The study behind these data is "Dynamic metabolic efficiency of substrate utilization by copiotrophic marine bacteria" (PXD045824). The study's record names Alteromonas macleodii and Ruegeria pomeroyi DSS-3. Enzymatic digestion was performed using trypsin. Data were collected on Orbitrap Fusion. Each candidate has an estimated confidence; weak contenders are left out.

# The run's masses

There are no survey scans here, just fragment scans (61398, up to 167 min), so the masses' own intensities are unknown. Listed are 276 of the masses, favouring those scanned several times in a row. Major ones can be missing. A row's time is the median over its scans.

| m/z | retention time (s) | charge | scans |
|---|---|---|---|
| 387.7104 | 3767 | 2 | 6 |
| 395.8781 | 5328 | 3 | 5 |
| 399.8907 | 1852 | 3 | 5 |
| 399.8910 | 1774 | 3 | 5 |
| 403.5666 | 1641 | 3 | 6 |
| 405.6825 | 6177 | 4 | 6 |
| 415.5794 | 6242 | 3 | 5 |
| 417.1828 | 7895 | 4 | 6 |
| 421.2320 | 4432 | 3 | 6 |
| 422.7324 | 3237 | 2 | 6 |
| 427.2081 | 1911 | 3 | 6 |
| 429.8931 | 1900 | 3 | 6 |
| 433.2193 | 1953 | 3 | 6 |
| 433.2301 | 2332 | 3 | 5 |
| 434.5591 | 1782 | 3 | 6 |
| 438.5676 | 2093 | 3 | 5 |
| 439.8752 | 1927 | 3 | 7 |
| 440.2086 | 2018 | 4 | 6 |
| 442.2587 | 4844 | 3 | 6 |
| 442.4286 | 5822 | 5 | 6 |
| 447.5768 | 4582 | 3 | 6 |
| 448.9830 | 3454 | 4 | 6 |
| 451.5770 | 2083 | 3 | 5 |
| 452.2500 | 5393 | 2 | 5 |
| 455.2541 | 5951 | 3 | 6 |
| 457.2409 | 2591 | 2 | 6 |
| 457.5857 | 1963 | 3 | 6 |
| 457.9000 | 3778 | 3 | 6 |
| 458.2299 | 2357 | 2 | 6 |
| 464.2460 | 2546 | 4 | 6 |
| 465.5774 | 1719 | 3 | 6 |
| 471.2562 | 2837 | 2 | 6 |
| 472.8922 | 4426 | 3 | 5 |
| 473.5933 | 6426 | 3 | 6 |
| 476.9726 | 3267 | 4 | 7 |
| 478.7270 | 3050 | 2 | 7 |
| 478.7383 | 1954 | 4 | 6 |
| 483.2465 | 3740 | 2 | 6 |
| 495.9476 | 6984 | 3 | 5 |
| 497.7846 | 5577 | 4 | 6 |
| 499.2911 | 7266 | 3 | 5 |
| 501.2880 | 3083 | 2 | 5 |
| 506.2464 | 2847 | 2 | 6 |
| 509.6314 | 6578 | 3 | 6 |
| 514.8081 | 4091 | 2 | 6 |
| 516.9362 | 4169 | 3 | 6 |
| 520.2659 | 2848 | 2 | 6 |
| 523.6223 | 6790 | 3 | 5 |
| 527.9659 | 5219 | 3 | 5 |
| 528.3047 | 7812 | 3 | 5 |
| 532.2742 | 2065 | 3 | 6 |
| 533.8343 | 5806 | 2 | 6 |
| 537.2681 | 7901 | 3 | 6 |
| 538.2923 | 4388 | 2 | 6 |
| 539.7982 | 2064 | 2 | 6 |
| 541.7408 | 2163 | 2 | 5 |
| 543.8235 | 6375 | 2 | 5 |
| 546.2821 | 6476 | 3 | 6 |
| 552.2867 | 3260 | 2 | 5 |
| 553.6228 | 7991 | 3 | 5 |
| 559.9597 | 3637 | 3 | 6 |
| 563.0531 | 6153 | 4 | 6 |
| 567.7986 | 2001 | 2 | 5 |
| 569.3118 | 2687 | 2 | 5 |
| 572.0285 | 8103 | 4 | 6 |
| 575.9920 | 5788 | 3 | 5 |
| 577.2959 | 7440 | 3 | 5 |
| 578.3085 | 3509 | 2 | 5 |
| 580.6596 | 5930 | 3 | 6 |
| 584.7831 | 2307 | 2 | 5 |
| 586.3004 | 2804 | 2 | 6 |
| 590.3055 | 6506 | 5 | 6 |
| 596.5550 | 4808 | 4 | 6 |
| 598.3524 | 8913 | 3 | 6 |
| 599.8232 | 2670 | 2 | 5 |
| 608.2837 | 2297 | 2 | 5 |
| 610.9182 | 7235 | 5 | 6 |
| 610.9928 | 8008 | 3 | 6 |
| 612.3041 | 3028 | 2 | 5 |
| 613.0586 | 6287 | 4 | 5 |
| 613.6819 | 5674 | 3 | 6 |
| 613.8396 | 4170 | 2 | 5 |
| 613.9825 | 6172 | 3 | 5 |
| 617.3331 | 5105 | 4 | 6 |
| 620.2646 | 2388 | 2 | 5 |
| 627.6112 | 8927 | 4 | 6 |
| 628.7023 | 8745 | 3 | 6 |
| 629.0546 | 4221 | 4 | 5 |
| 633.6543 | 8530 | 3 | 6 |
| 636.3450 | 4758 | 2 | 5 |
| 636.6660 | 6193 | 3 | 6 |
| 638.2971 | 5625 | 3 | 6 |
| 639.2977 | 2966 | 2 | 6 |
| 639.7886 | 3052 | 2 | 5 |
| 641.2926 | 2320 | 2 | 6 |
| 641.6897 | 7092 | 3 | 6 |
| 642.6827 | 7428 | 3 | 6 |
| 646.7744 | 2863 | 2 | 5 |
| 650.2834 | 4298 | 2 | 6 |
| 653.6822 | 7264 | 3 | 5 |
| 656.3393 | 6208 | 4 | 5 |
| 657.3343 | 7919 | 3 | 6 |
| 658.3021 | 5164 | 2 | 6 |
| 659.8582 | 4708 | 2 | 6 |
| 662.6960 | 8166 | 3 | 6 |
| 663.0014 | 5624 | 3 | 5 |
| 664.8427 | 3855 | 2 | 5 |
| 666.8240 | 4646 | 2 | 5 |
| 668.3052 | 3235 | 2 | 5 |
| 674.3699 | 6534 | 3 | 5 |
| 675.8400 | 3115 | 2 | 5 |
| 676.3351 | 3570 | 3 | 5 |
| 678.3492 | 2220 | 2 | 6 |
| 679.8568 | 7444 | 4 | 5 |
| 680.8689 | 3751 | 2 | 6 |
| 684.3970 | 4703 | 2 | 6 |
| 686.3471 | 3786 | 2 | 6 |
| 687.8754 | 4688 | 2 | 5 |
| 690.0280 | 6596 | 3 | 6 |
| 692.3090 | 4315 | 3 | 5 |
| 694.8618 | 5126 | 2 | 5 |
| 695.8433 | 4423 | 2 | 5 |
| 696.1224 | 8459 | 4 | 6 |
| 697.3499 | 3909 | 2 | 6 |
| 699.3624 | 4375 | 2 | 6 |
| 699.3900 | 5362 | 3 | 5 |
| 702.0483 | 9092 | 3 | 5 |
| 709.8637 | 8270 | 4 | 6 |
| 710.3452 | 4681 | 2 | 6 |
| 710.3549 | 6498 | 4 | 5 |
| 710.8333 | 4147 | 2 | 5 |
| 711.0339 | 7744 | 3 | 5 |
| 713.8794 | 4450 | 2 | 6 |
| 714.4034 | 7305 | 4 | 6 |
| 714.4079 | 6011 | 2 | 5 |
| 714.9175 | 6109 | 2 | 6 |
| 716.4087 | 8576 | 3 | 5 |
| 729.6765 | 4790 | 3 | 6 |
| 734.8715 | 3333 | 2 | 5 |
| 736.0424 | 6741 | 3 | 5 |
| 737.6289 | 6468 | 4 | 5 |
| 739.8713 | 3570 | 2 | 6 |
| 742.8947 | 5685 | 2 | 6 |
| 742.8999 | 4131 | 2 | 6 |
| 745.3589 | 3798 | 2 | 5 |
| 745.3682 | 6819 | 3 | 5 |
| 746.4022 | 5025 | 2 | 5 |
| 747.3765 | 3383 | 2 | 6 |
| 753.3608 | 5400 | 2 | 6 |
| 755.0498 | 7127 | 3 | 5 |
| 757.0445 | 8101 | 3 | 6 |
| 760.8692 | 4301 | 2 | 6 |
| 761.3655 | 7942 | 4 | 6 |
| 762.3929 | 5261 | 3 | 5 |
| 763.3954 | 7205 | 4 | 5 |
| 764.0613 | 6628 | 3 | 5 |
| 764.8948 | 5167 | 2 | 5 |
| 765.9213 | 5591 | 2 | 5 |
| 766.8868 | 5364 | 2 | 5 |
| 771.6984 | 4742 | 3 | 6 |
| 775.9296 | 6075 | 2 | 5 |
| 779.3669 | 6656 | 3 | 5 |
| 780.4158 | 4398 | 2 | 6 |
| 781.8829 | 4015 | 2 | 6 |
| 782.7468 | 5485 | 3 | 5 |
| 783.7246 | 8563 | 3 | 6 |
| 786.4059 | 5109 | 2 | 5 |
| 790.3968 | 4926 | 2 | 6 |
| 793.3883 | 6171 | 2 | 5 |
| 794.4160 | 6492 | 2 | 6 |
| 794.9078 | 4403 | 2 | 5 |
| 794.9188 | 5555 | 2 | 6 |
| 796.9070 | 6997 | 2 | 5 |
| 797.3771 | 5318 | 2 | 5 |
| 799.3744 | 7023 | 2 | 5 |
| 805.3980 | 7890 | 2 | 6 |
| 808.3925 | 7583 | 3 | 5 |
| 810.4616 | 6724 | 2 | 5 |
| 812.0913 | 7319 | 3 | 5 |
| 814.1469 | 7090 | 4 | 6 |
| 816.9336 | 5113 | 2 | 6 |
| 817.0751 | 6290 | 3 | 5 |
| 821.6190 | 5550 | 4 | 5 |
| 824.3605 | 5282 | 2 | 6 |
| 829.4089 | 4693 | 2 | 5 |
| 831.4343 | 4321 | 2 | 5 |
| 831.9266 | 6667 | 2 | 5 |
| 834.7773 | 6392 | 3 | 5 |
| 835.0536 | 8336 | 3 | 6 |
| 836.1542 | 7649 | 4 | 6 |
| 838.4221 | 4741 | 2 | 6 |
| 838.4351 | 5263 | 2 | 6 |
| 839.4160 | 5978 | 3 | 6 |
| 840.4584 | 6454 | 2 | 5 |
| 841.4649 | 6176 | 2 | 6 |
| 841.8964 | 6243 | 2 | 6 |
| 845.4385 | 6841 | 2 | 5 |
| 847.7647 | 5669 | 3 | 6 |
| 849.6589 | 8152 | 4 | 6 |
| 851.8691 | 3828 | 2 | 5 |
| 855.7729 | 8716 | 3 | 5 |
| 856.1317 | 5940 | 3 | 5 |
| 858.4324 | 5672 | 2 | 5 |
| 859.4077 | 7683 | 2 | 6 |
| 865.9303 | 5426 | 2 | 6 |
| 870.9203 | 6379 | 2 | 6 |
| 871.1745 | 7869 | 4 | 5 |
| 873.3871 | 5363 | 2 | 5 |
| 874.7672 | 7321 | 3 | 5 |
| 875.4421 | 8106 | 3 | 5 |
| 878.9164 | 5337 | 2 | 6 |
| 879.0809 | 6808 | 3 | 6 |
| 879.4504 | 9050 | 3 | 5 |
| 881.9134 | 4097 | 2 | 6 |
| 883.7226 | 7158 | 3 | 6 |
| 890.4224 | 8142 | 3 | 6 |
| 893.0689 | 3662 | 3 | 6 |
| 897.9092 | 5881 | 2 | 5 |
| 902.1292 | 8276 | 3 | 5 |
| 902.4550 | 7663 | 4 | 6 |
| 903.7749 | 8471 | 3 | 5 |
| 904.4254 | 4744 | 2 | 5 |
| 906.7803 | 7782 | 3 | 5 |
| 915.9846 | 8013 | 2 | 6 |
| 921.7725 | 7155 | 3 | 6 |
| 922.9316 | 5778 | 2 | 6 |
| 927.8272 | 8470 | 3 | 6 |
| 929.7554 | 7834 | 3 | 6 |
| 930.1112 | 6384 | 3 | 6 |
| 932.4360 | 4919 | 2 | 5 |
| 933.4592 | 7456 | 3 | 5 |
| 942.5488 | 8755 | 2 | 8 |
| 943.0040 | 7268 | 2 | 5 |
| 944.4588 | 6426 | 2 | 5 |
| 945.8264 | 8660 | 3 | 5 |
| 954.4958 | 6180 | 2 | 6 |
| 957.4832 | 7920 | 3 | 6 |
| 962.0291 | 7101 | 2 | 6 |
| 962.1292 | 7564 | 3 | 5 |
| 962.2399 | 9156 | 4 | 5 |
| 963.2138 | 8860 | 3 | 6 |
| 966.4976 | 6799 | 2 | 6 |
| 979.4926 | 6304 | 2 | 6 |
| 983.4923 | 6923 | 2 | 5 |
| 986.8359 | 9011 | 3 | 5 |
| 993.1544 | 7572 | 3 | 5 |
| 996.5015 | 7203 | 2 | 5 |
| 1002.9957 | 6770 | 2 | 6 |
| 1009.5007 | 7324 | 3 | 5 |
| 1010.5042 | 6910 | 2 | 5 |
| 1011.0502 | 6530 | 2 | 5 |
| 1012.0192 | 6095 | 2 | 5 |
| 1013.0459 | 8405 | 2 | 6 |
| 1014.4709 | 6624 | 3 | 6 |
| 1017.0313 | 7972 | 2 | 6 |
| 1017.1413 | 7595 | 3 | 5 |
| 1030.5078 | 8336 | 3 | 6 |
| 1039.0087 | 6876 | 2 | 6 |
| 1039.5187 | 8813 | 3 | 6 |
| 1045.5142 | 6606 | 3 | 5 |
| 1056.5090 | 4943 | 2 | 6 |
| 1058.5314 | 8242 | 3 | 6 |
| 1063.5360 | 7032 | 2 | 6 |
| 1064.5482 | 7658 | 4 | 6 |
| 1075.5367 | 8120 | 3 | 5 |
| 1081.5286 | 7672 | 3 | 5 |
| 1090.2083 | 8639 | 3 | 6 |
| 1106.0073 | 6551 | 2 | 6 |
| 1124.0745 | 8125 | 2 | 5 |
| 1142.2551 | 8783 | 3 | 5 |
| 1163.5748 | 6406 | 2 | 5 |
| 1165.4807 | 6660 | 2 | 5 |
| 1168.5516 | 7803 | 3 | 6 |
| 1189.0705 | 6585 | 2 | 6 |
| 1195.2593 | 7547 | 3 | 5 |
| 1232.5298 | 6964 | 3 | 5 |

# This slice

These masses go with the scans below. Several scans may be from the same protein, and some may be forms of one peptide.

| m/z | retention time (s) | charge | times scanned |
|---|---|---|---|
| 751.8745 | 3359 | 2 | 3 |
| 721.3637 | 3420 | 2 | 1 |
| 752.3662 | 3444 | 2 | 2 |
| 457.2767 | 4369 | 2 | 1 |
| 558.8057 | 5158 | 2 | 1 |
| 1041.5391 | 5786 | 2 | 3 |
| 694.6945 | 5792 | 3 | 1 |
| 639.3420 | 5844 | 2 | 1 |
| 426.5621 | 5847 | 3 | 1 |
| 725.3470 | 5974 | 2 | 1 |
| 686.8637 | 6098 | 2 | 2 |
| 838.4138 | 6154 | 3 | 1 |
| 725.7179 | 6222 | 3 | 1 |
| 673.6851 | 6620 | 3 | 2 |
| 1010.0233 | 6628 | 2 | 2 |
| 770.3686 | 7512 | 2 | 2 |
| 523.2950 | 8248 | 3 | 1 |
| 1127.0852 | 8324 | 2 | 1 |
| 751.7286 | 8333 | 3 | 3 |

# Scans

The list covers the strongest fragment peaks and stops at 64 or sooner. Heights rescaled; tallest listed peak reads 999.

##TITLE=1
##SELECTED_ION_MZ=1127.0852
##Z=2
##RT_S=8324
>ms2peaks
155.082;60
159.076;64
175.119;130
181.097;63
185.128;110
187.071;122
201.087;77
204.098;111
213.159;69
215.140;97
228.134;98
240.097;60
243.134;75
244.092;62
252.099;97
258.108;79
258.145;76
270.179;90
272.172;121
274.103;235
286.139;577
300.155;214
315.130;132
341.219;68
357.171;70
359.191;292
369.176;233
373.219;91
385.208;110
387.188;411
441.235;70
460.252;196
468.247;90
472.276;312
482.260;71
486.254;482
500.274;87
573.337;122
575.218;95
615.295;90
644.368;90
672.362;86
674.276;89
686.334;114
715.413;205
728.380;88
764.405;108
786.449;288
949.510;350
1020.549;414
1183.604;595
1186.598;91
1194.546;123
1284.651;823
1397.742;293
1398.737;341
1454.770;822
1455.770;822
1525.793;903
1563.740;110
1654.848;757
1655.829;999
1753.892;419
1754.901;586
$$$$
Identified fragments: 1525.793 [y15] | 1284.651 [y12] | 1454.770 [y14] | 1455.770 [y14 iso1] | 1654.848 [y16] | 1183.604 [y11] | 1754.901 [y17 iso1] | 286.139 [int(DGL)] | 1753.892 [y17] | 1020.549 [y10] | 387.188 [b4] | 949.510 [y9] | 1398.737 [y13 iso1] | 472.276 [a5] | 1397.742 [y13] | 359.191 [a4] | 786.449 [y8] | 274.103 [int(TDG)] | 369.176 [b4-H2O] | 300.155 [int(VEA)] | 715.413 [y7] | 460.252 [y4] | 175.119 [y1] | 573.337 [y5] | 272.172 [y2] | 185.128 [int(AL)] | 385.208 [int(DGLV)] | 215.140 [b2] | 373.219 [y3] | 644.368 [y6] | 728.380 [b7] | 500.274 [b5] | 258.108 [int(EAG)] | 201.087 [int(EA)] | 482.260 [b5-H2O] | 213.159 [int(LV)] | 240.097 [int(EAG-H2O)]
Call: ITDGLVEAGLTYAYAAALSTPR
Posterior probability: 99%
Protein: Glycine--tRNA ligase beta subunit (glyS, Q5LTQ5)

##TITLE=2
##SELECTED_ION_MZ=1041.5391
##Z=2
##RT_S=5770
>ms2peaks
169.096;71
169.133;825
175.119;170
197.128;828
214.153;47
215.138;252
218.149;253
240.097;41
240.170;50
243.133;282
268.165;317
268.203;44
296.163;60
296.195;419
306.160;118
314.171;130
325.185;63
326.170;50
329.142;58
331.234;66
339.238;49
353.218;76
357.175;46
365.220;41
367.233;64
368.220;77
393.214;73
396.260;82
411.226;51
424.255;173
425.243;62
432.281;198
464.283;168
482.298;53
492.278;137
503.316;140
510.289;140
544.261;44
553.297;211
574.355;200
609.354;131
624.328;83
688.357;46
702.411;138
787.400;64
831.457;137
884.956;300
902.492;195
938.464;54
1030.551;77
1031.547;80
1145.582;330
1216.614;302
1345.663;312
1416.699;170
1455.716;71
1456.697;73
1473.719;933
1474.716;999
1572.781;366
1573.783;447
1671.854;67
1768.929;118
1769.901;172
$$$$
Identified fragments: 1474.716 [y15 iso1] | 1473.719 [y15] | 197.128 [int(PV)] | 169.133 [int(PV-CO)] | 1573.783 [y16 iso1] | 296.195 [int(PVV)] | 1572.781 [y16] | 1145.582 [y11] | 268.165 [int(APV)] | 1345.663 [y13] | 1216.614 [y12] | 884.956 [y18^2+] | 243.133 [b2] | 218.149 [y2] | 215.138 [a2] | 553.297 [int(PVVGAE)] | 574.355 [y6] | 432.281 [y4] | 902.492 [y9] | 424.255 [int(PVVGA)] | 1416.699 [y14] | 510.289 [b5] | 503.316 [y5] | 702.411 [y7] | 492.278 [b5-H2O] | 831.457 [y8] | 609.354 [b6] | 314.171 [b3] | 1768.929 [y18] | 1031.547 [y10 iso1] | 1030.551 [y10] | 353.218 [int(PVVG)] | 1456.697 [y15-NH3] | 393.214 [b4-H2O] | 1455.716 [y15-H2O] | 169.096 [int(AP)] | 1671.854 [y17] | 331.234 [y3] | 367.233 [int(APVV)] | 296.163 [b3-H2O] | 482.298 [a5] | 411.226 [b4] | 357.175 [int(VGAE)]
Call: ELAPVVGAEADQAEQAATLAK
Posterior probability: 99%
Protein: Glycine--tRNA ligase beta subunit (glyS, Q5LTQ5)

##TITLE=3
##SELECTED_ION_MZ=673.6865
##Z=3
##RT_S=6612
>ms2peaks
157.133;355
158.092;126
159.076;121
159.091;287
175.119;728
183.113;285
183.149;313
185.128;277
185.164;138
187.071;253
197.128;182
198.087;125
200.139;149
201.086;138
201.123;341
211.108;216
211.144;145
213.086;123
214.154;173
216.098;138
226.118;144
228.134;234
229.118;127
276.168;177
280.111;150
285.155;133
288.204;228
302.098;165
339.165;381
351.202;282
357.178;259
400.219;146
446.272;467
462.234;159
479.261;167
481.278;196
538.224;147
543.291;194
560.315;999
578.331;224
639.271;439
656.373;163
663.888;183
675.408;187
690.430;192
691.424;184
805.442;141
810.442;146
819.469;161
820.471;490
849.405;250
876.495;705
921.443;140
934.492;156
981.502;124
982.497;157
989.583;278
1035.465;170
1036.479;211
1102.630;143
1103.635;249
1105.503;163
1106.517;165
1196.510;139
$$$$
Identified fragments: 157.133 [a2] | 351.202 [y3] | 185.128 [b2] | 578.331 [y5] | 481.278 [b5-H2O] | 691.424 [y6] | 479.261 [y4] | 462.234 [y4-NH3] | 934.492 [y8] | 400.219 [b4] | 805.442 [y7]
Call: ALNTVIATEDGENLVQGFK
Posterior probability: 90%
Protein: Glycine--tRNA ligase beta subunit (glyS, Q5LTQ5)
Further peaks fit a co-eluting peptide: DGEVHTPLADC[Carbamidomethyl]FLNGITR (3+), giving 175.119 [y1] | 276.168 [y2] | 302.098 [b3] | 446.272 [y4] | 538.224 [b5] | 560.315 [y5] | 639.271 [b6] | 820.471 [y7] | 849.405 [b8]

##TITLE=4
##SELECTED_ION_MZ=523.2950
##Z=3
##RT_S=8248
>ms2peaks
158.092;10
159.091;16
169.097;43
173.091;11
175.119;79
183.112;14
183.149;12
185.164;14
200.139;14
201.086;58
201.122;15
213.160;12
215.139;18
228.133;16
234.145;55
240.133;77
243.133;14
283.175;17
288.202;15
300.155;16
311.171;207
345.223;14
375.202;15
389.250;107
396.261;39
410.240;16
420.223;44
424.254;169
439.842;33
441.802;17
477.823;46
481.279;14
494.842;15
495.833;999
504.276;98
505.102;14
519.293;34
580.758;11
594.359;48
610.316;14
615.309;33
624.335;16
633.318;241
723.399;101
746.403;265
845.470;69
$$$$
Identified fragments: 746.403 [y6] | 633.318 [y5] | 311.171 [b4] | 424.254 [b5] | 389.250 [y3] | 723.399 [b8] | 504.276 [y4] | 175.119 [y1] | 240.133 [b3] | 845.470 [y7] | 201.086 [int(AE)] | 594.359 [b7] | 169.097 [b2] | 396.261 [a5] | 615.309 [y5-H2O] | 215.139 [int(TI)] | 283.175 [a4] | 300.155 [int(VAE)] | 288.202 [y2] | 243.133 [int(LE)] | 185.164 [int(IV-CO)] | 213.160 [int(IV)] | 173.091 [int(AE-CO)] | 158.092 [y1-NH3]
Call: PAAAIVAEVLEDTIR
Posterior probability: 99%
Protein: Glycine--tRNA ligase beta subunit (glyS, Q5LTQ5)

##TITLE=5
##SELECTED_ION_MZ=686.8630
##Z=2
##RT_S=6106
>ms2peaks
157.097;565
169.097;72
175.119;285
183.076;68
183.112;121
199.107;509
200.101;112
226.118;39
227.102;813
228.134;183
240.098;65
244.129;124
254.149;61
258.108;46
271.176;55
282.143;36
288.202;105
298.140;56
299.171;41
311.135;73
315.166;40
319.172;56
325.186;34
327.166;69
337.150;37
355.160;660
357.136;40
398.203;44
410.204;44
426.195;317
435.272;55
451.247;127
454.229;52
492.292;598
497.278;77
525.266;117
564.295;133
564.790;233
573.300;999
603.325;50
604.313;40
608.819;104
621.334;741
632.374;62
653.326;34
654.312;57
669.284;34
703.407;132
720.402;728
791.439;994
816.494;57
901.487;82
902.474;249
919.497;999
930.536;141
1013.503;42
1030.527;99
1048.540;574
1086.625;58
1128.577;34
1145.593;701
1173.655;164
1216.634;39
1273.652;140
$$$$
Identified fragments: 919.497 [y8] | 573.300 [y10^2+] | 791.439 [y7] | 227.102 [int(PE)] | 621.334 [y5] | 720.402 [y6] | 1145.593 [y10] | 355.160 [int(PEQ)] | 492.292 [y4] | 1048.540 [y9] | 157.097 [b2] | 199.107 [int(PE-CO)] | 426.195 [int(APEQ)] | 175.119 [y1] | 902.474 [y8-NH3] | 564.790 [y10-NH3^2+] | 228.134 [b3] | 1273.652 [y12] | 564.295 [y10-H2O^2+] | 451.247 [y8-H2O^2+] | 525.266 [int(PEQAV)] | 288.202 [y2] | 608.819 [y11^2+] | 1030.527 [y9-H2O] | 901.487 [y8-H2O] | 169.097 [int(AP)] | 240.098 [int(EQ-H2O)] | 654.312 [int(PEQAVE)] | 298.140 [int(APE)] | 271.176 [y2-NH3] | 435.272 [y3] | 454.229 [b5] | 603.325 [y5-H2O] | 258.108 [int(EQ)] | 299.171 [int(QAV)] | 604.313 [y5-NH3] | 1216.634 [y11] | 226.118 [int(GAP)] | 337.150 [int(PEQ-H2O)] | 1128.577 [y10-NH3] | 653.326 [b7] | 325.186 [b4]
Call: VGAPEQAVEGFLR
Posterior probability: 99%
Protein: Glycine--tRNA ligase beta subunit (glyS, Q5LTQ5)
Further peaks fit a co-eluting peptide: AQSGVNLASLIGSR (2+), giving 200.101 [b2] | 319.172 [y3] | 632.374 [y6] | 703.407 [y7] | 816.494 [y8] | 930.536 [y9] | 1086.625 [y11] | 1173.655 [y12]

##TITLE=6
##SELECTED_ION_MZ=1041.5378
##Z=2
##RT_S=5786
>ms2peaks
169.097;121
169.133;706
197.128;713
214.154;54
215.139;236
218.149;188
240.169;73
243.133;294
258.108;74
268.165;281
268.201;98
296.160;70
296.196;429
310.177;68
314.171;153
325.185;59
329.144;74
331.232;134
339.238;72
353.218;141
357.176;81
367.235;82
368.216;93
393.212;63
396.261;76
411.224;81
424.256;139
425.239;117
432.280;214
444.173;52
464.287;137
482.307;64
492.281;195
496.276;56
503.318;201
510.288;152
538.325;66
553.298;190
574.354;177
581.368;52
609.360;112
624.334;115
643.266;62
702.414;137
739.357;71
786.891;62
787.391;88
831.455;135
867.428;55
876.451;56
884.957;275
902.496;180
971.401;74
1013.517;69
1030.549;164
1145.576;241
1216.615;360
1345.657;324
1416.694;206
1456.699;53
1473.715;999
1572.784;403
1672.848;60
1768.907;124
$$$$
Same precursor as scan 2 and at about the same time. The peaks in common include that scan's y11, y12, y13, y14, y15, y16, y18 and y18^2+.
Identified fragments: 1473.715 [y15] | 197.128 [int(PV)] | 169.133 [int(PV-CO)] | 296.196 [int(PVV)] | 1572.784 [y16] | 1216.615 [y12] | 1345.657 [y13] | 243.133 [b2] | 268.165 [int(APV)] | 884.957 [y18^2+] | 1145.576 [y11] | 215.139 [a2] | 432.280 [y4] | 1416.694 [y14] | 503.318 [y5] | 492.281 [b5-H2O] | 553.298 [int(PVVGAE)] | 218.149 [y2] | 902.496 [y9] | 574.354 [y6] | 1030.549 [y10] | 314.171 [b3] | 510.288 [b5] | 353.218 [int(PVVG)] | 424.256 [int(PVVGA)] | 702.414 [y7] | 831.455 [y8] | 331.232 [y3] | 1768.907 [y18] | 169.097 [int(AP)] | 609.360 [b6] | 787.391 [y16^2+ iso1] | 367.235 [int(APVV)] | 357.176 [int(VGAE)] | 411.224 [b4] | 329.144 [int(QAE)] | 258.108 [int(EQ)] | 296.160 [b3-H2O] | 1013.517 [y10-NH3] | 393.212 [b4-H2O] | 786.891 [y16^2+] | 1456.699 [y15-NH3] | 444.173 [int(EADQ)] | 581.368 [a6]
Call: ELAPVVGAEADQAEQAATLAK
Posterior probability: 99%
Protein: Glycine--tRNA ligase beta subunit (glyS, Q5LTQ5)

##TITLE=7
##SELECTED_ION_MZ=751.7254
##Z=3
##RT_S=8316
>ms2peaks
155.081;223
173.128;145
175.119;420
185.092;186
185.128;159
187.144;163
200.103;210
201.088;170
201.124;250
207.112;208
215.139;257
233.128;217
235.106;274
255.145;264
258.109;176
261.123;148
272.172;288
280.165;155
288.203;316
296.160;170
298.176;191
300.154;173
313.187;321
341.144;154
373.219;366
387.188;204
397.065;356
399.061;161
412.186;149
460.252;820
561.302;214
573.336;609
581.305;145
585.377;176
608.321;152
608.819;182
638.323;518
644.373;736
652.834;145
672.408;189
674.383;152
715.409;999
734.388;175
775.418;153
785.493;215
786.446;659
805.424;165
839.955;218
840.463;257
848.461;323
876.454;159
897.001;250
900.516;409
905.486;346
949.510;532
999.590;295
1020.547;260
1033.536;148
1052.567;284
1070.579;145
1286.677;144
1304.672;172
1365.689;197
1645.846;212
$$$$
Same neutral mass as scan 1, in a different charge state and at about the same time. Shared peaks include scan 1's y3, y4, y5, y6, y7, y8, y9 and y10.
Identified fragments: 715.409 [y7] | 460.252 [y4] | 644.373 [y6] | 786.446 [y8] | 573.336 [y5] | 949.510 [y9] | 175.119 [y1] | 373.219 [y3] | 272.172 [y2] | 1052.567 [b11-H2O] | 235.106 [int(YA)] | 255.145 [y2-NH3] | 1020.547 [y10] | 215.139 [b2] | 201.124 [int(LS)] | 207.112 [int(YA-CO)] | 387.188 [b4] | 258.109 [int(EAG)] | 300.154 [int(VEA)] | 1304.672 [b13] | 201.088 [int(EA)] | 187.144 [a2] | 185.128 [int(AL)] | 173.128 [int(LS-CO)] | 1070.579 [b11]
Call: ITDGLVEAGLTYAYAAALSTPR
Posterior probability: 90%
Protein: Glycine--tRNA ligase beta subunit (glyS, Q5LTQ5)

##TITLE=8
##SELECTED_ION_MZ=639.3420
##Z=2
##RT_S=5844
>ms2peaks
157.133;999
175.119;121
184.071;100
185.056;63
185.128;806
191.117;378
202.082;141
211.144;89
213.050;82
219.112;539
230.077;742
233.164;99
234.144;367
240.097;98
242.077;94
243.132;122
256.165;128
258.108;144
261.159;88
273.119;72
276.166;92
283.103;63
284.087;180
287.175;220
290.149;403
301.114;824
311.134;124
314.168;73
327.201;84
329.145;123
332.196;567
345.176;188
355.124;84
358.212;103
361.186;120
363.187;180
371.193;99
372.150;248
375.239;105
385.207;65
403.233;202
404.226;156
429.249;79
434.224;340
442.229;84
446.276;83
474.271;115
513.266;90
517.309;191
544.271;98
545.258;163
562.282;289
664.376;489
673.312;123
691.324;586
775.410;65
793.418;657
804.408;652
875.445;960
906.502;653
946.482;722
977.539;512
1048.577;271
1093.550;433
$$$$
Identified fragments: 157.133 [a2] | 875.445 [y8] | 185.128 [b2] | 946.482 [y9] | 804.408 [y7] | 691.324 [y6] | 332.196 [b3] | 219.112 [int(FA)] | 1093.550 [y10] | 290.149 [int(FAA)] | 191.117 [int(FA-CO)] | 234.144 [y2] | 434.224 [y4] | 562.282 [y5] | 403.233 [b4] | 345.176 [y3-H2O] | 363.187 [y3] | 545.258 [y5-NH3] | 258.108 [int(EQ)] | 256.165 [int(AAL)] | 311.134 [int(EQA-H2O)] | 329.145 [int(EQA)] | 673.312 [y6-H2O] | 243.132 [int(LE)] | 474.271 [b5] | 375.239 [a4] | 371.193 [int(LEQ)] | 233.164 [int(LF-CO)] | 240.097 [int(EQ-H2O)] | 544.271 [y5-H2O] | 261.159 [int(LF)] | 442.229 [int(ALEQ)] | 446.276 [a5] | 314.168 [int(ALE)] | 385.207 [int(AALE)]
Call: ALFAALEQAESK
Posterior probability: 99%
Protein: Glycine--tRNA ligase beta subunit (glyS, Q5LTQ5)

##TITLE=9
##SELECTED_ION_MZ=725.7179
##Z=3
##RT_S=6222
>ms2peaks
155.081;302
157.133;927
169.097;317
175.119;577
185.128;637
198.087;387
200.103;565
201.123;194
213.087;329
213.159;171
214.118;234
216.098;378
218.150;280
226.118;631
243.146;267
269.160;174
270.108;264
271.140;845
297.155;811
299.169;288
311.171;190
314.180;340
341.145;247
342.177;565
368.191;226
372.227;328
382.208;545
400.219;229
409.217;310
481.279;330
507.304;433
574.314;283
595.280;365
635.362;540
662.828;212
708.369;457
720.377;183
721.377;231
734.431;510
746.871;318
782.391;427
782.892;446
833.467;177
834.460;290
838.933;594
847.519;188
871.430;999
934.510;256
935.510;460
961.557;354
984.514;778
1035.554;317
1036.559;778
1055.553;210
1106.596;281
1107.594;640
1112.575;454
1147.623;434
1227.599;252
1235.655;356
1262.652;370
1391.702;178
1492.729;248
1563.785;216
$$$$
Against scan 3, this peptide measures about 156.09 Da heavier. Shared peaks include that scan's b2 and b4. Moved by the same mass: scan 3's y3 to 507.304 (y4 here), y4 to 635.362 (y5 here), y5 to 734.431 (y6 here), y6 to 847.519 (y7 here), y7 to 961.557 (y8 here).
Identified fragments: 157.133 [a2] | 185.128 [b2] | 838.933 [y15^2+] | 175.119 [y1] | 382.208 [b4-H2O] | 635.362 [y5] | 734.431 [y6] | 782.892 [y14^2+ iso1] | 1147.623 [y10] | 507.304 [y4] | 782.391 [y14^2+] | 1262.652 [y11] | 961.557 [y8] | 481.279 [y8^2+] | 746.871 [y13^2+] | 299.169 [b3] | 574.314 [y10^2+] | 1492.729 [y13] | 400.219 [b4] | 1563.785 [y14] | 847.519 [y7] | 1391.702 [y12]
Call: ALNTVIATEDGENLVQGFKR
Posterior probability: 99%
Protein: Glycine--tRNA ligase beta subunit (glyS, Q5LTQ5)

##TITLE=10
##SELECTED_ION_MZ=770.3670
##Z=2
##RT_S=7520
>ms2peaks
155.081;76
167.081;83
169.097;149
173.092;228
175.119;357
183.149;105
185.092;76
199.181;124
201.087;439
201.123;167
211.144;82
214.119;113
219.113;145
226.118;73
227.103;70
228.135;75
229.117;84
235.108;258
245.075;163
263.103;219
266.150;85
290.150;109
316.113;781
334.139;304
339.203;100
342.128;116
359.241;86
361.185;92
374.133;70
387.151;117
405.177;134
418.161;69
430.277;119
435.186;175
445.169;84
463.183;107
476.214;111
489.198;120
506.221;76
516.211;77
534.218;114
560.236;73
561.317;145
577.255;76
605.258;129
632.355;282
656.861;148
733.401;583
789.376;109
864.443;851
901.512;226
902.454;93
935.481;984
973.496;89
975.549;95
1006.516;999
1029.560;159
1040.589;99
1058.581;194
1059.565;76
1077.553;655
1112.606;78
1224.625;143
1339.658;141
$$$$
Identified fragments: 1006.516 [y10] | 935.481 [y9] | 864.443 [y8] | 316.113 [b3] | 1077.553 [y11] | 733.401 [y7] | 201.087 [b2] | 175.119 [y1] | 334.139 [int(DFA)] | 632.355 [y6] | 235.108 [int(DF-CO)] | 173.092 [a2] | 263.103 [int(DF)] | 435.186 [a4] | 245.075 [int(ED)] | 219.113 [int(FA)] | 561.317 [y5] | 1224.625 [y12] | 1339.658 [y13] | 405.177 [int(DFAA)] | 605.258 [b6] | 430.277 [y4] | 534.218 [b5] | 214.119 [int(AAA)] | 290.150 [int(FAA)] | 463.183 [b4] | 359.241 [y3] | 445.169 [b4-H2O] | 516.211 [b5-H2O] | 506.221 [a5]
Call: AEDFAAAMTAMAALR
Posterior probability: 99%
Protein: Glycine--tRNA ligase beta subunit (glyS, Q5LTQ5)
Further peaks fit a co-eluting peptide: VEPLQALADELGER (2+), giving 229.117 [b2] | 361.185 [y3] | 789.376 [y7] | 902.454 [y8] | 973.496 [y9]

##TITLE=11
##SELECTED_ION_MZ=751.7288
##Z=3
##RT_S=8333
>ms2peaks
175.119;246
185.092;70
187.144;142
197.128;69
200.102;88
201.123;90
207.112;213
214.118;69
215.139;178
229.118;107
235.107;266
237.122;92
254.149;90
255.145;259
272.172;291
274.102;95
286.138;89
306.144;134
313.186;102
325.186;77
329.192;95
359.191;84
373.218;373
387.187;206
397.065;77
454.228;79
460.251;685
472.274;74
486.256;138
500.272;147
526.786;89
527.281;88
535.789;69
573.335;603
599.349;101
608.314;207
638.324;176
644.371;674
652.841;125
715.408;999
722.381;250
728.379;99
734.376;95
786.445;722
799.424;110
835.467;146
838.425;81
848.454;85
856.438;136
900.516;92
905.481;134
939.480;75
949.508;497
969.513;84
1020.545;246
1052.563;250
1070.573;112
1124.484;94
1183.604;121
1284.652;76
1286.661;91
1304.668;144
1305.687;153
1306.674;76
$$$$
The same neutral mass as scan 1, in a different charge state and at about the same time. Shared peaks include that scan's y5, y6, y7, y8, y9, y10, y11 and y12.
Identified fragments: 715.408 [y7] | 786.445 [y8] | 460.251 [y4] | 644.371 [y6] | 573.335 [y5] | 949.508 [y9] | 373.218 [y3] | 272.172 [y2] | 235.107 [int(YA)] | 255.145 [y2-NH3] | 1052.563 [b11-H2O] | 175.119 [y1] | 1020.545 [y10] | 207.112 [int(YA-CO)] | 387.187 [b4] | 215.139 [b2] | 500.272 [b5] | 1304.668 [b13] | 187.144 [a2] | 856.438 [b9] | 306.144 [int(AYA)] | 1183.604 [y11] | 1070.573 [b11] | 799.424 [b8] | 229.118 [int(VE)] | 728.379 [b7] | 274.102 [int(TDG)] | 1286.661 [b13-H2O] | 201.123 [int(LS)] | 286.138 [int(DGL)] | 359.191 [a4] | 838.425 [b9-H2O] | 1284.652 [y12] | 472.274 [a5] | 197.128 [b2-H2O] | 214.118 [int(AAA)]
Call: ITDGLVEAGLTYAYAAALSTPR
Posterior probability: 99%
Protein: Glycine--tRNA ligase beta subunit (glyS, Q5LTQ5)

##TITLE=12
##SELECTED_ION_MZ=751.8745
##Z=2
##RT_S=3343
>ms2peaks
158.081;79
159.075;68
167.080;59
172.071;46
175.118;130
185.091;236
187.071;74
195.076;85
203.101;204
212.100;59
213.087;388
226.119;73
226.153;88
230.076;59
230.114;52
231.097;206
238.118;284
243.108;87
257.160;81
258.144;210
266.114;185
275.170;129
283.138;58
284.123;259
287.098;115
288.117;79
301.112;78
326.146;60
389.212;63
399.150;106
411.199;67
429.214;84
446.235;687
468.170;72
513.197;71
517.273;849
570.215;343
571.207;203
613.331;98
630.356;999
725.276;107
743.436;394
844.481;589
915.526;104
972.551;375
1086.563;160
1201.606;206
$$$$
Identified fragments: 630.356 [y6] | 517.273 [y5] | 446.235 [y4] | 844.481 [y8] | 743.436 [y7] | 213.087 [b2-H2O] | 972.551 [y10] | 570.215 [b6-H2O] | 284.123 [b3-H2O] | 258.144 [y2-NH3] | 231.097 [b2] | 1201.606 [y12] | 203.101 [a2] | 571.207 [b6-NH3] | 275.170 [y2] | 287.098 [int(DNG)] | 399.150 [b4-H2O] | 915.526 [y9] | 613.331 [y6-NH3] | 243.108 [int(NQ)] | 429.214 [y4-NH3] | 257.160 [y2-H2O] | 288.117 [int(TAD)] | 301.112 [int(ADN)] | 187.071 [int(AD)] | 513.197 [b5-H2O] | 159.075 [int(AD-CO)] | 389.212 [y3] | 230.076 [int(DN)] | 212.100 [int(GAT-H2O)] | 230.114 [int(GAT)] | 172.071 [int(NG)]
Call: ETADNGATILAGNQK
Posterior probability: 99%
Protein: Glycine--tRNA ligase beta subunit (glyS, Q5LTQ5)

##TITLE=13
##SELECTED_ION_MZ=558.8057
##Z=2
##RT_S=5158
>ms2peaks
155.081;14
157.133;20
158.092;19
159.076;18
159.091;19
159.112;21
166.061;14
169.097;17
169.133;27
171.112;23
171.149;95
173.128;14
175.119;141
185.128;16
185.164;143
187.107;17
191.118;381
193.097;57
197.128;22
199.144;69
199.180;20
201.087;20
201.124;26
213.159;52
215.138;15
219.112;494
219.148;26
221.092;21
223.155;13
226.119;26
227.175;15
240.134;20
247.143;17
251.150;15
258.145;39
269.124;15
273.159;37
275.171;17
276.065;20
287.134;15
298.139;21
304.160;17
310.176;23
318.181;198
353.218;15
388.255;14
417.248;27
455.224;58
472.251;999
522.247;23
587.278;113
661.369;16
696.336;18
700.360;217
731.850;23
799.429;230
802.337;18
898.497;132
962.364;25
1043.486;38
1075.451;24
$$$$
Identified fragments: 472.251 [y4] | 219.112 [b2] | 191.118 [a2] | 799.429 [y7] | 700.360 [y6] | 318.181 [b3] | 185.164 [int(VL-CO)] | 175.119 [y1] | 898.497 [y8] | 587.278 [y5] | 171.149 [int(VV-CO)] | 199.144 [int(VV)] | 455.224 [y4-NH3] | 213.159 [int(VL)] | 417.248 [b4] | 219.148 [int(FV-CO)] | 298.139 [int(PAE)] | 201.087 [int(AE)] | 158.092 [y1-NH3] | 169.097 [int(PA)] | 247.143 [int(FV)] | 304.160 [y2] | 287.134 [y2-NH3]
Call: AFVVLDPAER
Posterior probability: 99%
Protein: Glycine--tRNA ligase beta subunit (glyS, Q5LTQ5)

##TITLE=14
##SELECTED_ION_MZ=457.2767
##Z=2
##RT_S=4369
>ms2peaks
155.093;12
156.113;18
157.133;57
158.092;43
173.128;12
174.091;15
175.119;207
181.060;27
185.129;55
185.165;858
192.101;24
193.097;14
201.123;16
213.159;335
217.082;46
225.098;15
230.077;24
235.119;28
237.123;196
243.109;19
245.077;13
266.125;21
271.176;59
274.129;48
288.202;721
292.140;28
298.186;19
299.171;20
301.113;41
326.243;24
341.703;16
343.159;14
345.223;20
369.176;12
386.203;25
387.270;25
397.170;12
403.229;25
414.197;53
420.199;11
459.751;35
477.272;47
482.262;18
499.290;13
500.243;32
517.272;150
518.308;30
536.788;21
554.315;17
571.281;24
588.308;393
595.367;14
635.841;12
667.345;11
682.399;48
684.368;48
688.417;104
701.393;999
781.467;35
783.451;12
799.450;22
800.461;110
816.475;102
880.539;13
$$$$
Identified fragments: 701.393 [y6] | 185.165 [a2] | 288.202 [y2] | 588.308 [y5] | 213.159 [b2] | 175.119 [y1] | 517.272 [y4] | 800.461 [y7] | 271.176 [y2-NH3] | 157.133 [int(LA-CO)] | 185.129 [int(LA)] | 414.197 [int(LAND)] | 684.368 [y6-NH3] | 158.092 [y1-NH3] | 301.113 [int(AND)] | 500.243 [y4-NH3] | 386.203 [y3-NH3] | 403.229 [y3] | 571.281 [y5-NH3] | 230.077 [int(ND)] | 326.243 [b3] | 299.171 [int(LAN)] | 343.159 [int(NDL)]
Call: LVLANDLR
Posterior probability: 99%
Protein: Glycine--tRNA ligase beta subunit (glyS, Q5LTQ5)
Further peaks fit a co-eluting peptide: TYGPHQGLMVIR (3+), giving 387.270 [y3] | 518.308 [y4] | 688.417 [y6] | 816.475 [y7]

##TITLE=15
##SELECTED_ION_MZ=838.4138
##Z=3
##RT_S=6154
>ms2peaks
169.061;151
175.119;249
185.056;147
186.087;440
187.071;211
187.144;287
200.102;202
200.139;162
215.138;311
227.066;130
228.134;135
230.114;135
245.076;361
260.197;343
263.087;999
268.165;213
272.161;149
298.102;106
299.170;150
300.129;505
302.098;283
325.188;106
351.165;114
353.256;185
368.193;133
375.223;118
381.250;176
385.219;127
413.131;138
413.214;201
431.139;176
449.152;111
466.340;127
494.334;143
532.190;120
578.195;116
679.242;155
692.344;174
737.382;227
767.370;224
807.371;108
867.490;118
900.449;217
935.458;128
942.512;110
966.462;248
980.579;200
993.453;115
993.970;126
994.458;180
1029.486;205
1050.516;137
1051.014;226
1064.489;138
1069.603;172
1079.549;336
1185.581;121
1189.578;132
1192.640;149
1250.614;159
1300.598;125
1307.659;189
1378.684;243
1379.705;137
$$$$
Identified fragments: 300.129 [b3] | 186.087 [b2] | 260.197 [y2] | 737.382 [y7] | 1051.014 [y19^2+ iso1] | 900.449 [y8] | 1029.486 [y9] | 413.214 [b4] | 169.061 [b2-NH3] | 1050.516 [y19^2+] | 385.219 [a4] | 993.970 [y18^2+] | 1300.598 [y12] | 1185.581 [y11] | 375.223 [y3]
Call: ANNILTQAEEKDGVEYSFGADIK selected as M+1
Posterior probability: 99%
Protein: Glycine--tRNA ligase beta subunit (glyS, Q5LTQ5)

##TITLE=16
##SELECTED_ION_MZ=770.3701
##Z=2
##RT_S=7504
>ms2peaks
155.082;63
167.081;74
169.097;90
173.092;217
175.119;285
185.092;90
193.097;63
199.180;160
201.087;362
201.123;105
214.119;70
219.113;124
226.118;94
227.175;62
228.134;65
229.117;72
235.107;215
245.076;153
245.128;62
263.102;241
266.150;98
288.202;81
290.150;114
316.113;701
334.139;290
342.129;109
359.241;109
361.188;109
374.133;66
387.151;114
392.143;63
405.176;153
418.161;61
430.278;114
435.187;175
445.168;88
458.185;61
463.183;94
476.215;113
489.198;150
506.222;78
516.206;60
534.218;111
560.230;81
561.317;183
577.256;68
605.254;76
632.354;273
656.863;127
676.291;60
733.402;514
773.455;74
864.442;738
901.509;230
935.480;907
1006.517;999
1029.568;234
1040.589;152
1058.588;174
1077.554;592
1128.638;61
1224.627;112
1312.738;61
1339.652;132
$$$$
Same precursor as scan 10 and at about the same time. Recurring here: that scan's y6, y7, y8, y9, y10, y11, y12 and y13.
Identified fragments: 1006.517 [y10] | 935.480 [y9] | 864.442 [y8] | 316.113 [b3] | 1077.554 [y11] | 733.402 [y7] | 201.087 [b2] | 334.139 [int(DFA)] | 175.119 [y1] | 632.354 [y6] | 263.102 [int(DF)] | 173.092 [a2] | 235.107 [int(DF-CO)] | 561.317 [y5] | 435.187 [a4] | 245.076 [int(ED)] | 405.176 [int(DFAA)] | 1339.652 [y13] | 219.113 [int(FA)] | 290.150 [int(FAA)] | 430.278 [y4] | 1224.627 [y12] | 534.218 [b5] | 361.188 [int(FAAA)] | 359.241 [y3] | 463.183 [b4] | 445.168 [b4-H2O] | 288.202 [y2] | 506.222 [a5] | 605.254 [b6] | 214.119 [int(AAA)] | 374.133 [int(EDF-H2O)] | 392.143 [int(EDF)] | 516.206 [b5-H2O] | 676.291 [b7]
Call: AEDFAAAMTAMAALR
Posterior probability: 99%
Protein: Glycine--tRNA ligase beta subunit (glyS, Q5LTQ5)

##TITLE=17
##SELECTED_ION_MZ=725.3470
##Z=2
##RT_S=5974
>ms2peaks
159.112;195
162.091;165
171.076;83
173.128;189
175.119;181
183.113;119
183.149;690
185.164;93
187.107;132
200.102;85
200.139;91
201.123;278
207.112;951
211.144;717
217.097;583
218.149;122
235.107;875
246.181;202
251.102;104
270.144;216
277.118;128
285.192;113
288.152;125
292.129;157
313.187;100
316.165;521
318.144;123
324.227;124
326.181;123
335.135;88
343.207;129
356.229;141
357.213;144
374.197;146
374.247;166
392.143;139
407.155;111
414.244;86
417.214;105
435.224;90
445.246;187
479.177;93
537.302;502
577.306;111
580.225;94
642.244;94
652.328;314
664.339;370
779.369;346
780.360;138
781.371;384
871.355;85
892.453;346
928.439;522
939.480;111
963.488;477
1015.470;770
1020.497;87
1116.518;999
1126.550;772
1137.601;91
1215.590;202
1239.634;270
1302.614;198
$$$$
Identified fragments: 1116.518 [y9] | 207.112 [a2] | 235.107 [b2] | 1015.470 [y8] | 217.097 [b2-H2O] | 928.439 [y7] | 316.165 [b3-H2O] | 537.302 [y4] | 781.371 [y6] | 652.328 [y5] | 201.123 [int(VT)] | 270.144 [int(SVT-H2O)] | 1215.590 [y10] | 246.181 [y2] | 1302.614 [y11] | 159.112 [int(SV-CO)] | 173.128 [int(VT-CO)] | 292.129 [int(YQ)] | 357.213 [y3-NH3] | 356.229 [y3-H2O] | 392.143 [int(FED)] | 780.360 [b7-H2O] | 187.107 [int(SV)] | 277.118 [int(FE)] | 288.152 [int(SVT)] | 183.113 [int(VT-H2O)] | 407.155 [int(DYQ)] | 417.214 [b4-H2O] | 479.177 [int(SFED)] | 435.224 [b4]
Call: FSVTSFEDYQVK
Posterior probability: 99%
Protein: Glycine--tRNA ligase beta subunit (glyS, Q5LTQ5)

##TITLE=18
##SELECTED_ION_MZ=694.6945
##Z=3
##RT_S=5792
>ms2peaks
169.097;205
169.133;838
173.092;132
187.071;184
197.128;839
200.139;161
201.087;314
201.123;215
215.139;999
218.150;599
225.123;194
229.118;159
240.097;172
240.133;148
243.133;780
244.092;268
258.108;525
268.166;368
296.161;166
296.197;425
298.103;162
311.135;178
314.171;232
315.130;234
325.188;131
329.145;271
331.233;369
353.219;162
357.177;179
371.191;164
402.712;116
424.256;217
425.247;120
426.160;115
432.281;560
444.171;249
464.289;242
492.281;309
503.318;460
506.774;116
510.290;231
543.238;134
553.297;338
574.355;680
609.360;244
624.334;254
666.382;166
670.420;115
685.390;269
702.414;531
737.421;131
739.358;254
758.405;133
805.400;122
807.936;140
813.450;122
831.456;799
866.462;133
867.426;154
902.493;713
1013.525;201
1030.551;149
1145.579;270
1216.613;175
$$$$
Same neutral mass as scan 6, at another charge and at about the same time. Shared peaks include scan 6's y5, y6, y7, y8, y9, y10, y11 and y12.
Identified fragments: 215.139 [a2] | 197.128 [int(PV)] | 169.133 [int(PV-CO)] | 831.456 [y8] | 243.133 [b2] | 902.493 [y9] | 574.355 [y6] | 218.150 [y2] | 432.281 [y4] | 702.414 [y7] | 258.108 [int(EQ)] | 503.318 [y5] | 296.197 [int(PVV)] | 331.233 [y3] | 268.166 [int(APV)] | 553.297 [int(PVVGAE)] | 201.087 [int(AE)] | 492.281 [b5-H2O] | 329.145 [int(QAE)] | 1145.579 [y11] | 685.390 [y7-NH3] | 244.092 [int(DQ)] | 444.171 [int(EADQ)] | 609.360 [b6] | 315.130 [int(ADQ)] | 314.171 [b3] | 510.290 [b5] | 424.256 [int(PVVGA)] | 201.123 [y2-NH3] | 169.097 [int(AP)] | 1013.525 [y10-NH3] | 225.123 [b2-H2O] | 187.071 [int(AD)] | 357.177 [int(VGAE)] | 311.135 [int(QAE-H2O)] | 1216.613 [y12] | 240.097 [int(EQ-H2O)] | 666.382 [b7] | 296.161 [b3-H2O] | 353.219 [int(PVVG)] | 200.139 [y2-H2O] | 1030.551 [y10] | 866.462 [b9] | 173.092 [int(AT)] | 737.421 [b8] | 813.450 [y8-H2O] | 506.774 [y10-H2O^2+]
Call: ELAPVVGAEADQAEQAATLAK
Posterior probability: 99%
Protein: Glycine--tRNA ligase beta subunit (glyS, Q5LTQ5)

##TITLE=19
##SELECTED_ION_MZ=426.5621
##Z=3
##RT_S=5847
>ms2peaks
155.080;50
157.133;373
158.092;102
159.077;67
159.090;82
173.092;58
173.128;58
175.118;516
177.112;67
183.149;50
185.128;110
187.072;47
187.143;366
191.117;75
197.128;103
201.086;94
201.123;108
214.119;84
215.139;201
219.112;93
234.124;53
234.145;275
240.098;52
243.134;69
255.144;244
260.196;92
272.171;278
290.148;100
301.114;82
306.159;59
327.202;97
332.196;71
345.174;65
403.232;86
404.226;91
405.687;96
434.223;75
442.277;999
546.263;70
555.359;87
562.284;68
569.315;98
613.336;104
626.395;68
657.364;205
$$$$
Same neutral mass as scan 8, in a different charge state and at about the same time. The peaks in common include that scan's b2, b3, b4, y2, y4 and y5.
Identified fragments: 157.133 [a2] | 234.145 [y2] | 185.128 [b2] | 403.232 [b4] | 434.223 [y4] | 332.196 [b3] | 562.284 [y5] | 345.174 [y3-H2O] | 173.092 [y3-H2O^2+]
Call: ALFAALEQAESK
Posterior probability: 99%
Protein: Glycine--tRNA ligase beta subunit (glyS, Q5LTQ5)

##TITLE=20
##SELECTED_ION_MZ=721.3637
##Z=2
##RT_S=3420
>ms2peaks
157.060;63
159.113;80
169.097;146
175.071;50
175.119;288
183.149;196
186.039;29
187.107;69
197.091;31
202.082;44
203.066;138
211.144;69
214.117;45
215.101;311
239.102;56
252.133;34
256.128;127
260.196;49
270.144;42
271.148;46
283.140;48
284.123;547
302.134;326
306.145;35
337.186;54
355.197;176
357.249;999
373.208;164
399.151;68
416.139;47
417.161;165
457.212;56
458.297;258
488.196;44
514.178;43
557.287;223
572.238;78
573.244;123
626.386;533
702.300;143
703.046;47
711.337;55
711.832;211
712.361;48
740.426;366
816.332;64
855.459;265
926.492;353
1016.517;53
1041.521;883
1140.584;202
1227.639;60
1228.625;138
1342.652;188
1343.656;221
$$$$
Identified fragments: none
Call: no peptide assigned

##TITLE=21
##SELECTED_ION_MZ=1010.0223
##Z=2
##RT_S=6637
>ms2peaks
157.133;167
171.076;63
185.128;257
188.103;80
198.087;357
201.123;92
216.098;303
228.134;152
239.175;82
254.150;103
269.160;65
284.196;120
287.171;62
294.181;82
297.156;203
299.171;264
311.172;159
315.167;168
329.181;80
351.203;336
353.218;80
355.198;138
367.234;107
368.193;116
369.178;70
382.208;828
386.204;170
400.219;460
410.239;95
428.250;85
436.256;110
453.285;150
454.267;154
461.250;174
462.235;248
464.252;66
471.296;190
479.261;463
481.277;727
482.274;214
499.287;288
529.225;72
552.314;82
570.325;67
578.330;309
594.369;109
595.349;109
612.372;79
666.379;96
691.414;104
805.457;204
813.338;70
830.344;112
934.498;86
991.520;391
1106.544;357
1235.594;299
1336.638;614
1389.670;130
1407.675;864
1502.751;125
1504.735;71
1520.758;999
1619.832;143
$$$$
Same neutral mass as scan 3, at another charge and at about the same time. Recurring here: that scan's b2, b4, y3, y4, y5, y6, y7 and y8.
Identified fragments: 1520.758 [y14] | 1407.675 [y13] | 382.208 [b4-H2O] | 481.277 [b5-H2O] | 1336.638 [y12] | 479.261 [y4] | 400.219 [b4] | 991.520 [y9] | 198.087 [int(NT-H2O)] | 1106.544 [y10] | 351.203 [y3] | 578.330 [y5] | 216.098 [int(NT)] | 1235.594 [y11] | 499.287 [b5] | 299.171 [b3] | 185.128 [b2] | 462.235 [y4-NH3] | 805.457 [y7] | 297.156 [int(NTV-H2O)] | 471.296 [a5] | 461.250 [y4-H2O] | 315.167 [int(NTV)] | 157.133 [a2] | 311.172 [int(LNT-H2O)] | 228.134 [int(LN)] | 1619.832 [y15] | 1389.670 [y13-H2O] | 1502.751 [y14-H2O] | 284.196 [int(VIA)] | 595.349 [b6-NH3] | 691.414 [y6] | 666.379 [b7-NH3] | 201.123 [int(TV)] | 934.498 [y8] | 428.250 [int(LNTV)] | 294.181 [y2] | 188.103 [int(NT-CO)] | 329.181 [int(LNT)] | 612.372 [b6]
Call: ALNTVIATEDGENLVQGFK
Posterior probability: 99%
Protein: Glycine--tRNA ligase beta subunit (glyS, Q5LTQ5)

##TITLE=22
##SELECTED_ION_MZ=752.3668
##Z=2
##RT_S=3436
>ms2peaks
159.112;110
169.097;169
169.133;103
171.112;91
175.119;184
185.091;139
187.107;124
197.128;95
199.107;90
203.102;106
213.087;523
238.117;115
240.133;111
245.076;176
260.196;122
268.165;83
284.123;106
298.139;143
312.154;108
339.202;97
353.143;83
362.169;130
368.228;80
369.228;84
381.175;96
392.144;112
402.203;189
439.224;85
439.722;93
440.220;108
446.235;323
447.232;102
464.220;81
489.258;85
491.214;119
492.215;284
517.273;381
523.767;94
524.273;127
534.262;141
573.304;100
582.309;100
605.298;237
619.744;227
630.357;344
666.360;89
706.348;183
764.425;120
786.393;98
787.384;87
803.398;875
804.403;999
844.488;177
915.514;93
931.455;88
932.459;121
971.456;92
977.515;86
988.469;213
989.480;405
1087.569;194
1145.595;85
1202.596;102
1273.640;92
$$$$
Relative to scan 12, this peptide measures about 0.98 Da heavier. The peaks in common include that scan's y4, y5, y6, y8 and y9. Moved by the same mass: scan 12's y12 to 1202.596.
Identified fragments: 213.087 [b2-H2O] | 517.273 [y5] | 630.357 [y6] | 446.235 [y4] | 1087.569 [y11] | 844.488 [y8] | 284.123 [b3-H2O] | 203.102 [a2] | 1202.596 [y12] | 915.514 [y9] | 1273.640 [y13]
Call: ETADN[Deamidated]GATILAGNQK
Posterior probability: 98%
Protein: Glycine--tRNA ligase beta subunit (glyS, Q5LTQ5)

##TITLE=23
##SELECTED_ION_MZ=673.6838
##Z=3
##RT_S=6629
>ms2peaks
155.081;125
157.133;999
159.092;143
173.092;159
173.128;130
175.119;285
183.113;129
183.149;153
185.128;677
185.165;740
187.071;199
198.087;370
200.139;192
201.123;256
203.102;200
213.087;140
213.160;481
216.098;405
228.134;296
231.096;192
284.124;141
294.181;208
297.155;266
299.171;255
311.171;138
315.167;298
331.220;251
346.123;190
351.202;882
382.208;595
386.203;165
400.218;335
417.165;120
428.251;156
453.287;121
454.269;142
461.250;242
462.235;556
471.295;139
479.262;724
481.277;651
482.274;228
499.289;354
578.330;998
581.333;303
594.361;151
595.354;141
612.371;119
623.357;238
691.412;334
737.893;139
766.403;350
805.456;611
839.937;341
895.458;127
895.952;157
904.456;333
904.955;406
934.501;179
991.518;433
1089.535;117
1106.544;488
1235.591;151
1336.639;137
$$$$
Same neutral mass as scan 21, at another charge and at about the same time. The peaks in common include that scan's y5, y6, y7, y8, y9, y10, y11 and y12.
Identified fragments: 157.133 [a2] | 578.330 [y5] | 351.202 [y3] | 185.165 [int(VI-CO)] | 479.262 [y4] | 185.128 [b2] | 481.277 [b5-H2O] | 805.456 [y7] | 382.208 [b4-H2O] | 462.235 [y4-NH3] | 1106.544 [y10] | 213.160 [int(VI)] | 991.518 [y9] | 216.098 [int(NT)] | 198.087 [int(NT-H2O)] | 499.289 [b5] | 400.218 [b4] | 691.412 [y6] | 315.167 [int(NTV)] | 228.134 [int(LN)] | 297.155 [int(NTV-H2O)] | 201.123 [int(TV)] | 299.171 [b3] | 461.250 [y4-H2O] | 294.181 [y2] | 203.102 [int(TE-CO)] | 187.071 [int(GE)] | 200.139 [int(LN-CO)] | 231.096 [int(TE)] | 346.123 [int(TED)] | 934.501 [y8] | 173.092 [int(AT)] | 428.251 [int(LNTV)] | 594.361 [b6-H2O] | 1235.591 [y11] | 213.087 [int(TE-H2O)] | 471.295 [a5] | 1336.639 [y12] | 173.128 [int(TV-CO)] | 183.113 [int(TV-H2O)] | 155.081 [int(AT-H2O)] | 612.371 [b6]
Call: ALNTVIATEDGENLVQGFK
Posterior probability: 99%
Protein: Glycine--tRNA ligase beta subunit (glyS, Q5LTQ5)

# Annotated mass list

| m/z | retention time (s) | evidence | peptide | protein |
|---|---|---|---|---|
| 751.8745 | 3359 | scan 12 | ETADNGATILAGNQK | glyS |
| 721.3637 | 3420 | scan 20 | not assigned | - |
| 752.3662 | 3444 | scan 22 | ETADN[Deamidated]GATILAGNQK | glyS |
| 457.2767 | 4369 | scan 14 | LVLANDLR | glyS |
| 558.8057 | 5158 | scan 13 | AFVVLDPAER | glyS |
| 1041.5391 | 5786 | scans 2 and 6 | ELAPVVGAEADQAEQAATLAK | glyS |
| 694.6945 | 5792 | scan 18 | ELAPVVGAEADQAEQAATLAK | glyS |
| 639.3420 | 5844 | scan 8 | ALFAALEQAESK | glyS |
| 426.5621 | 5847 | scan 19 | ALFAALEQAESK | glyS |
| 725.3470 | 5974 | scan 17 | FSVTSFEDYQVK | glyS |
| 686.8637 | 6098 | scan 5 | VGAPEQAVEGFLR | glyS |
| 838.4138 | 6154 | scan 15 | ANNILTQAEEKDGVEYSFGADIK selected as M+1 | glyS |
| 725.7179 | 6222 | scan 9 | ALNTVIATEDGENLVQGFKR | glyS |
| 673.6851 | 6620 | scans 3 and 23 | ALNTVIATEDGENLVQGFK | glyS |
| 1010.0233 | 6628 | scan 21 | ALNTVIATEDGENLVQGFK | glyS |
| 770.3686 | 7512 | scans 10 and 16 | AEDFAAAMTAMAALR | glyS |
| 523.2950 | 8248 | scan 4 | PAAAIVAEVLEDTIR | glyS |
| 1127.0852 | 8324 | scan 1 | ITDGLVEAGLTYAYAAALSTPR | glyS |
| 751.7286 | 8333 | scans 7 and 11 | ITDGLVEAGLTYAYAAALSTPR | glyS |

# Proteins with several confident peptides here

- Scans 1, 2, 3, 4, 5, 6, 7, 8, 9, 10, 11, 12, 13, 14, 15, 16, 17, 18, 19, 21, 22 and 23: 13 peptides of Glycine--tRNA ligase beta subunit (glyS, Q5LTQ5). These scans cover residues 29-50, 75-87, 117-131, 192-203, 207-216, 302-316, 372-392, 488-495, 607-649, 658-669 and 676-690 of its 735 residues.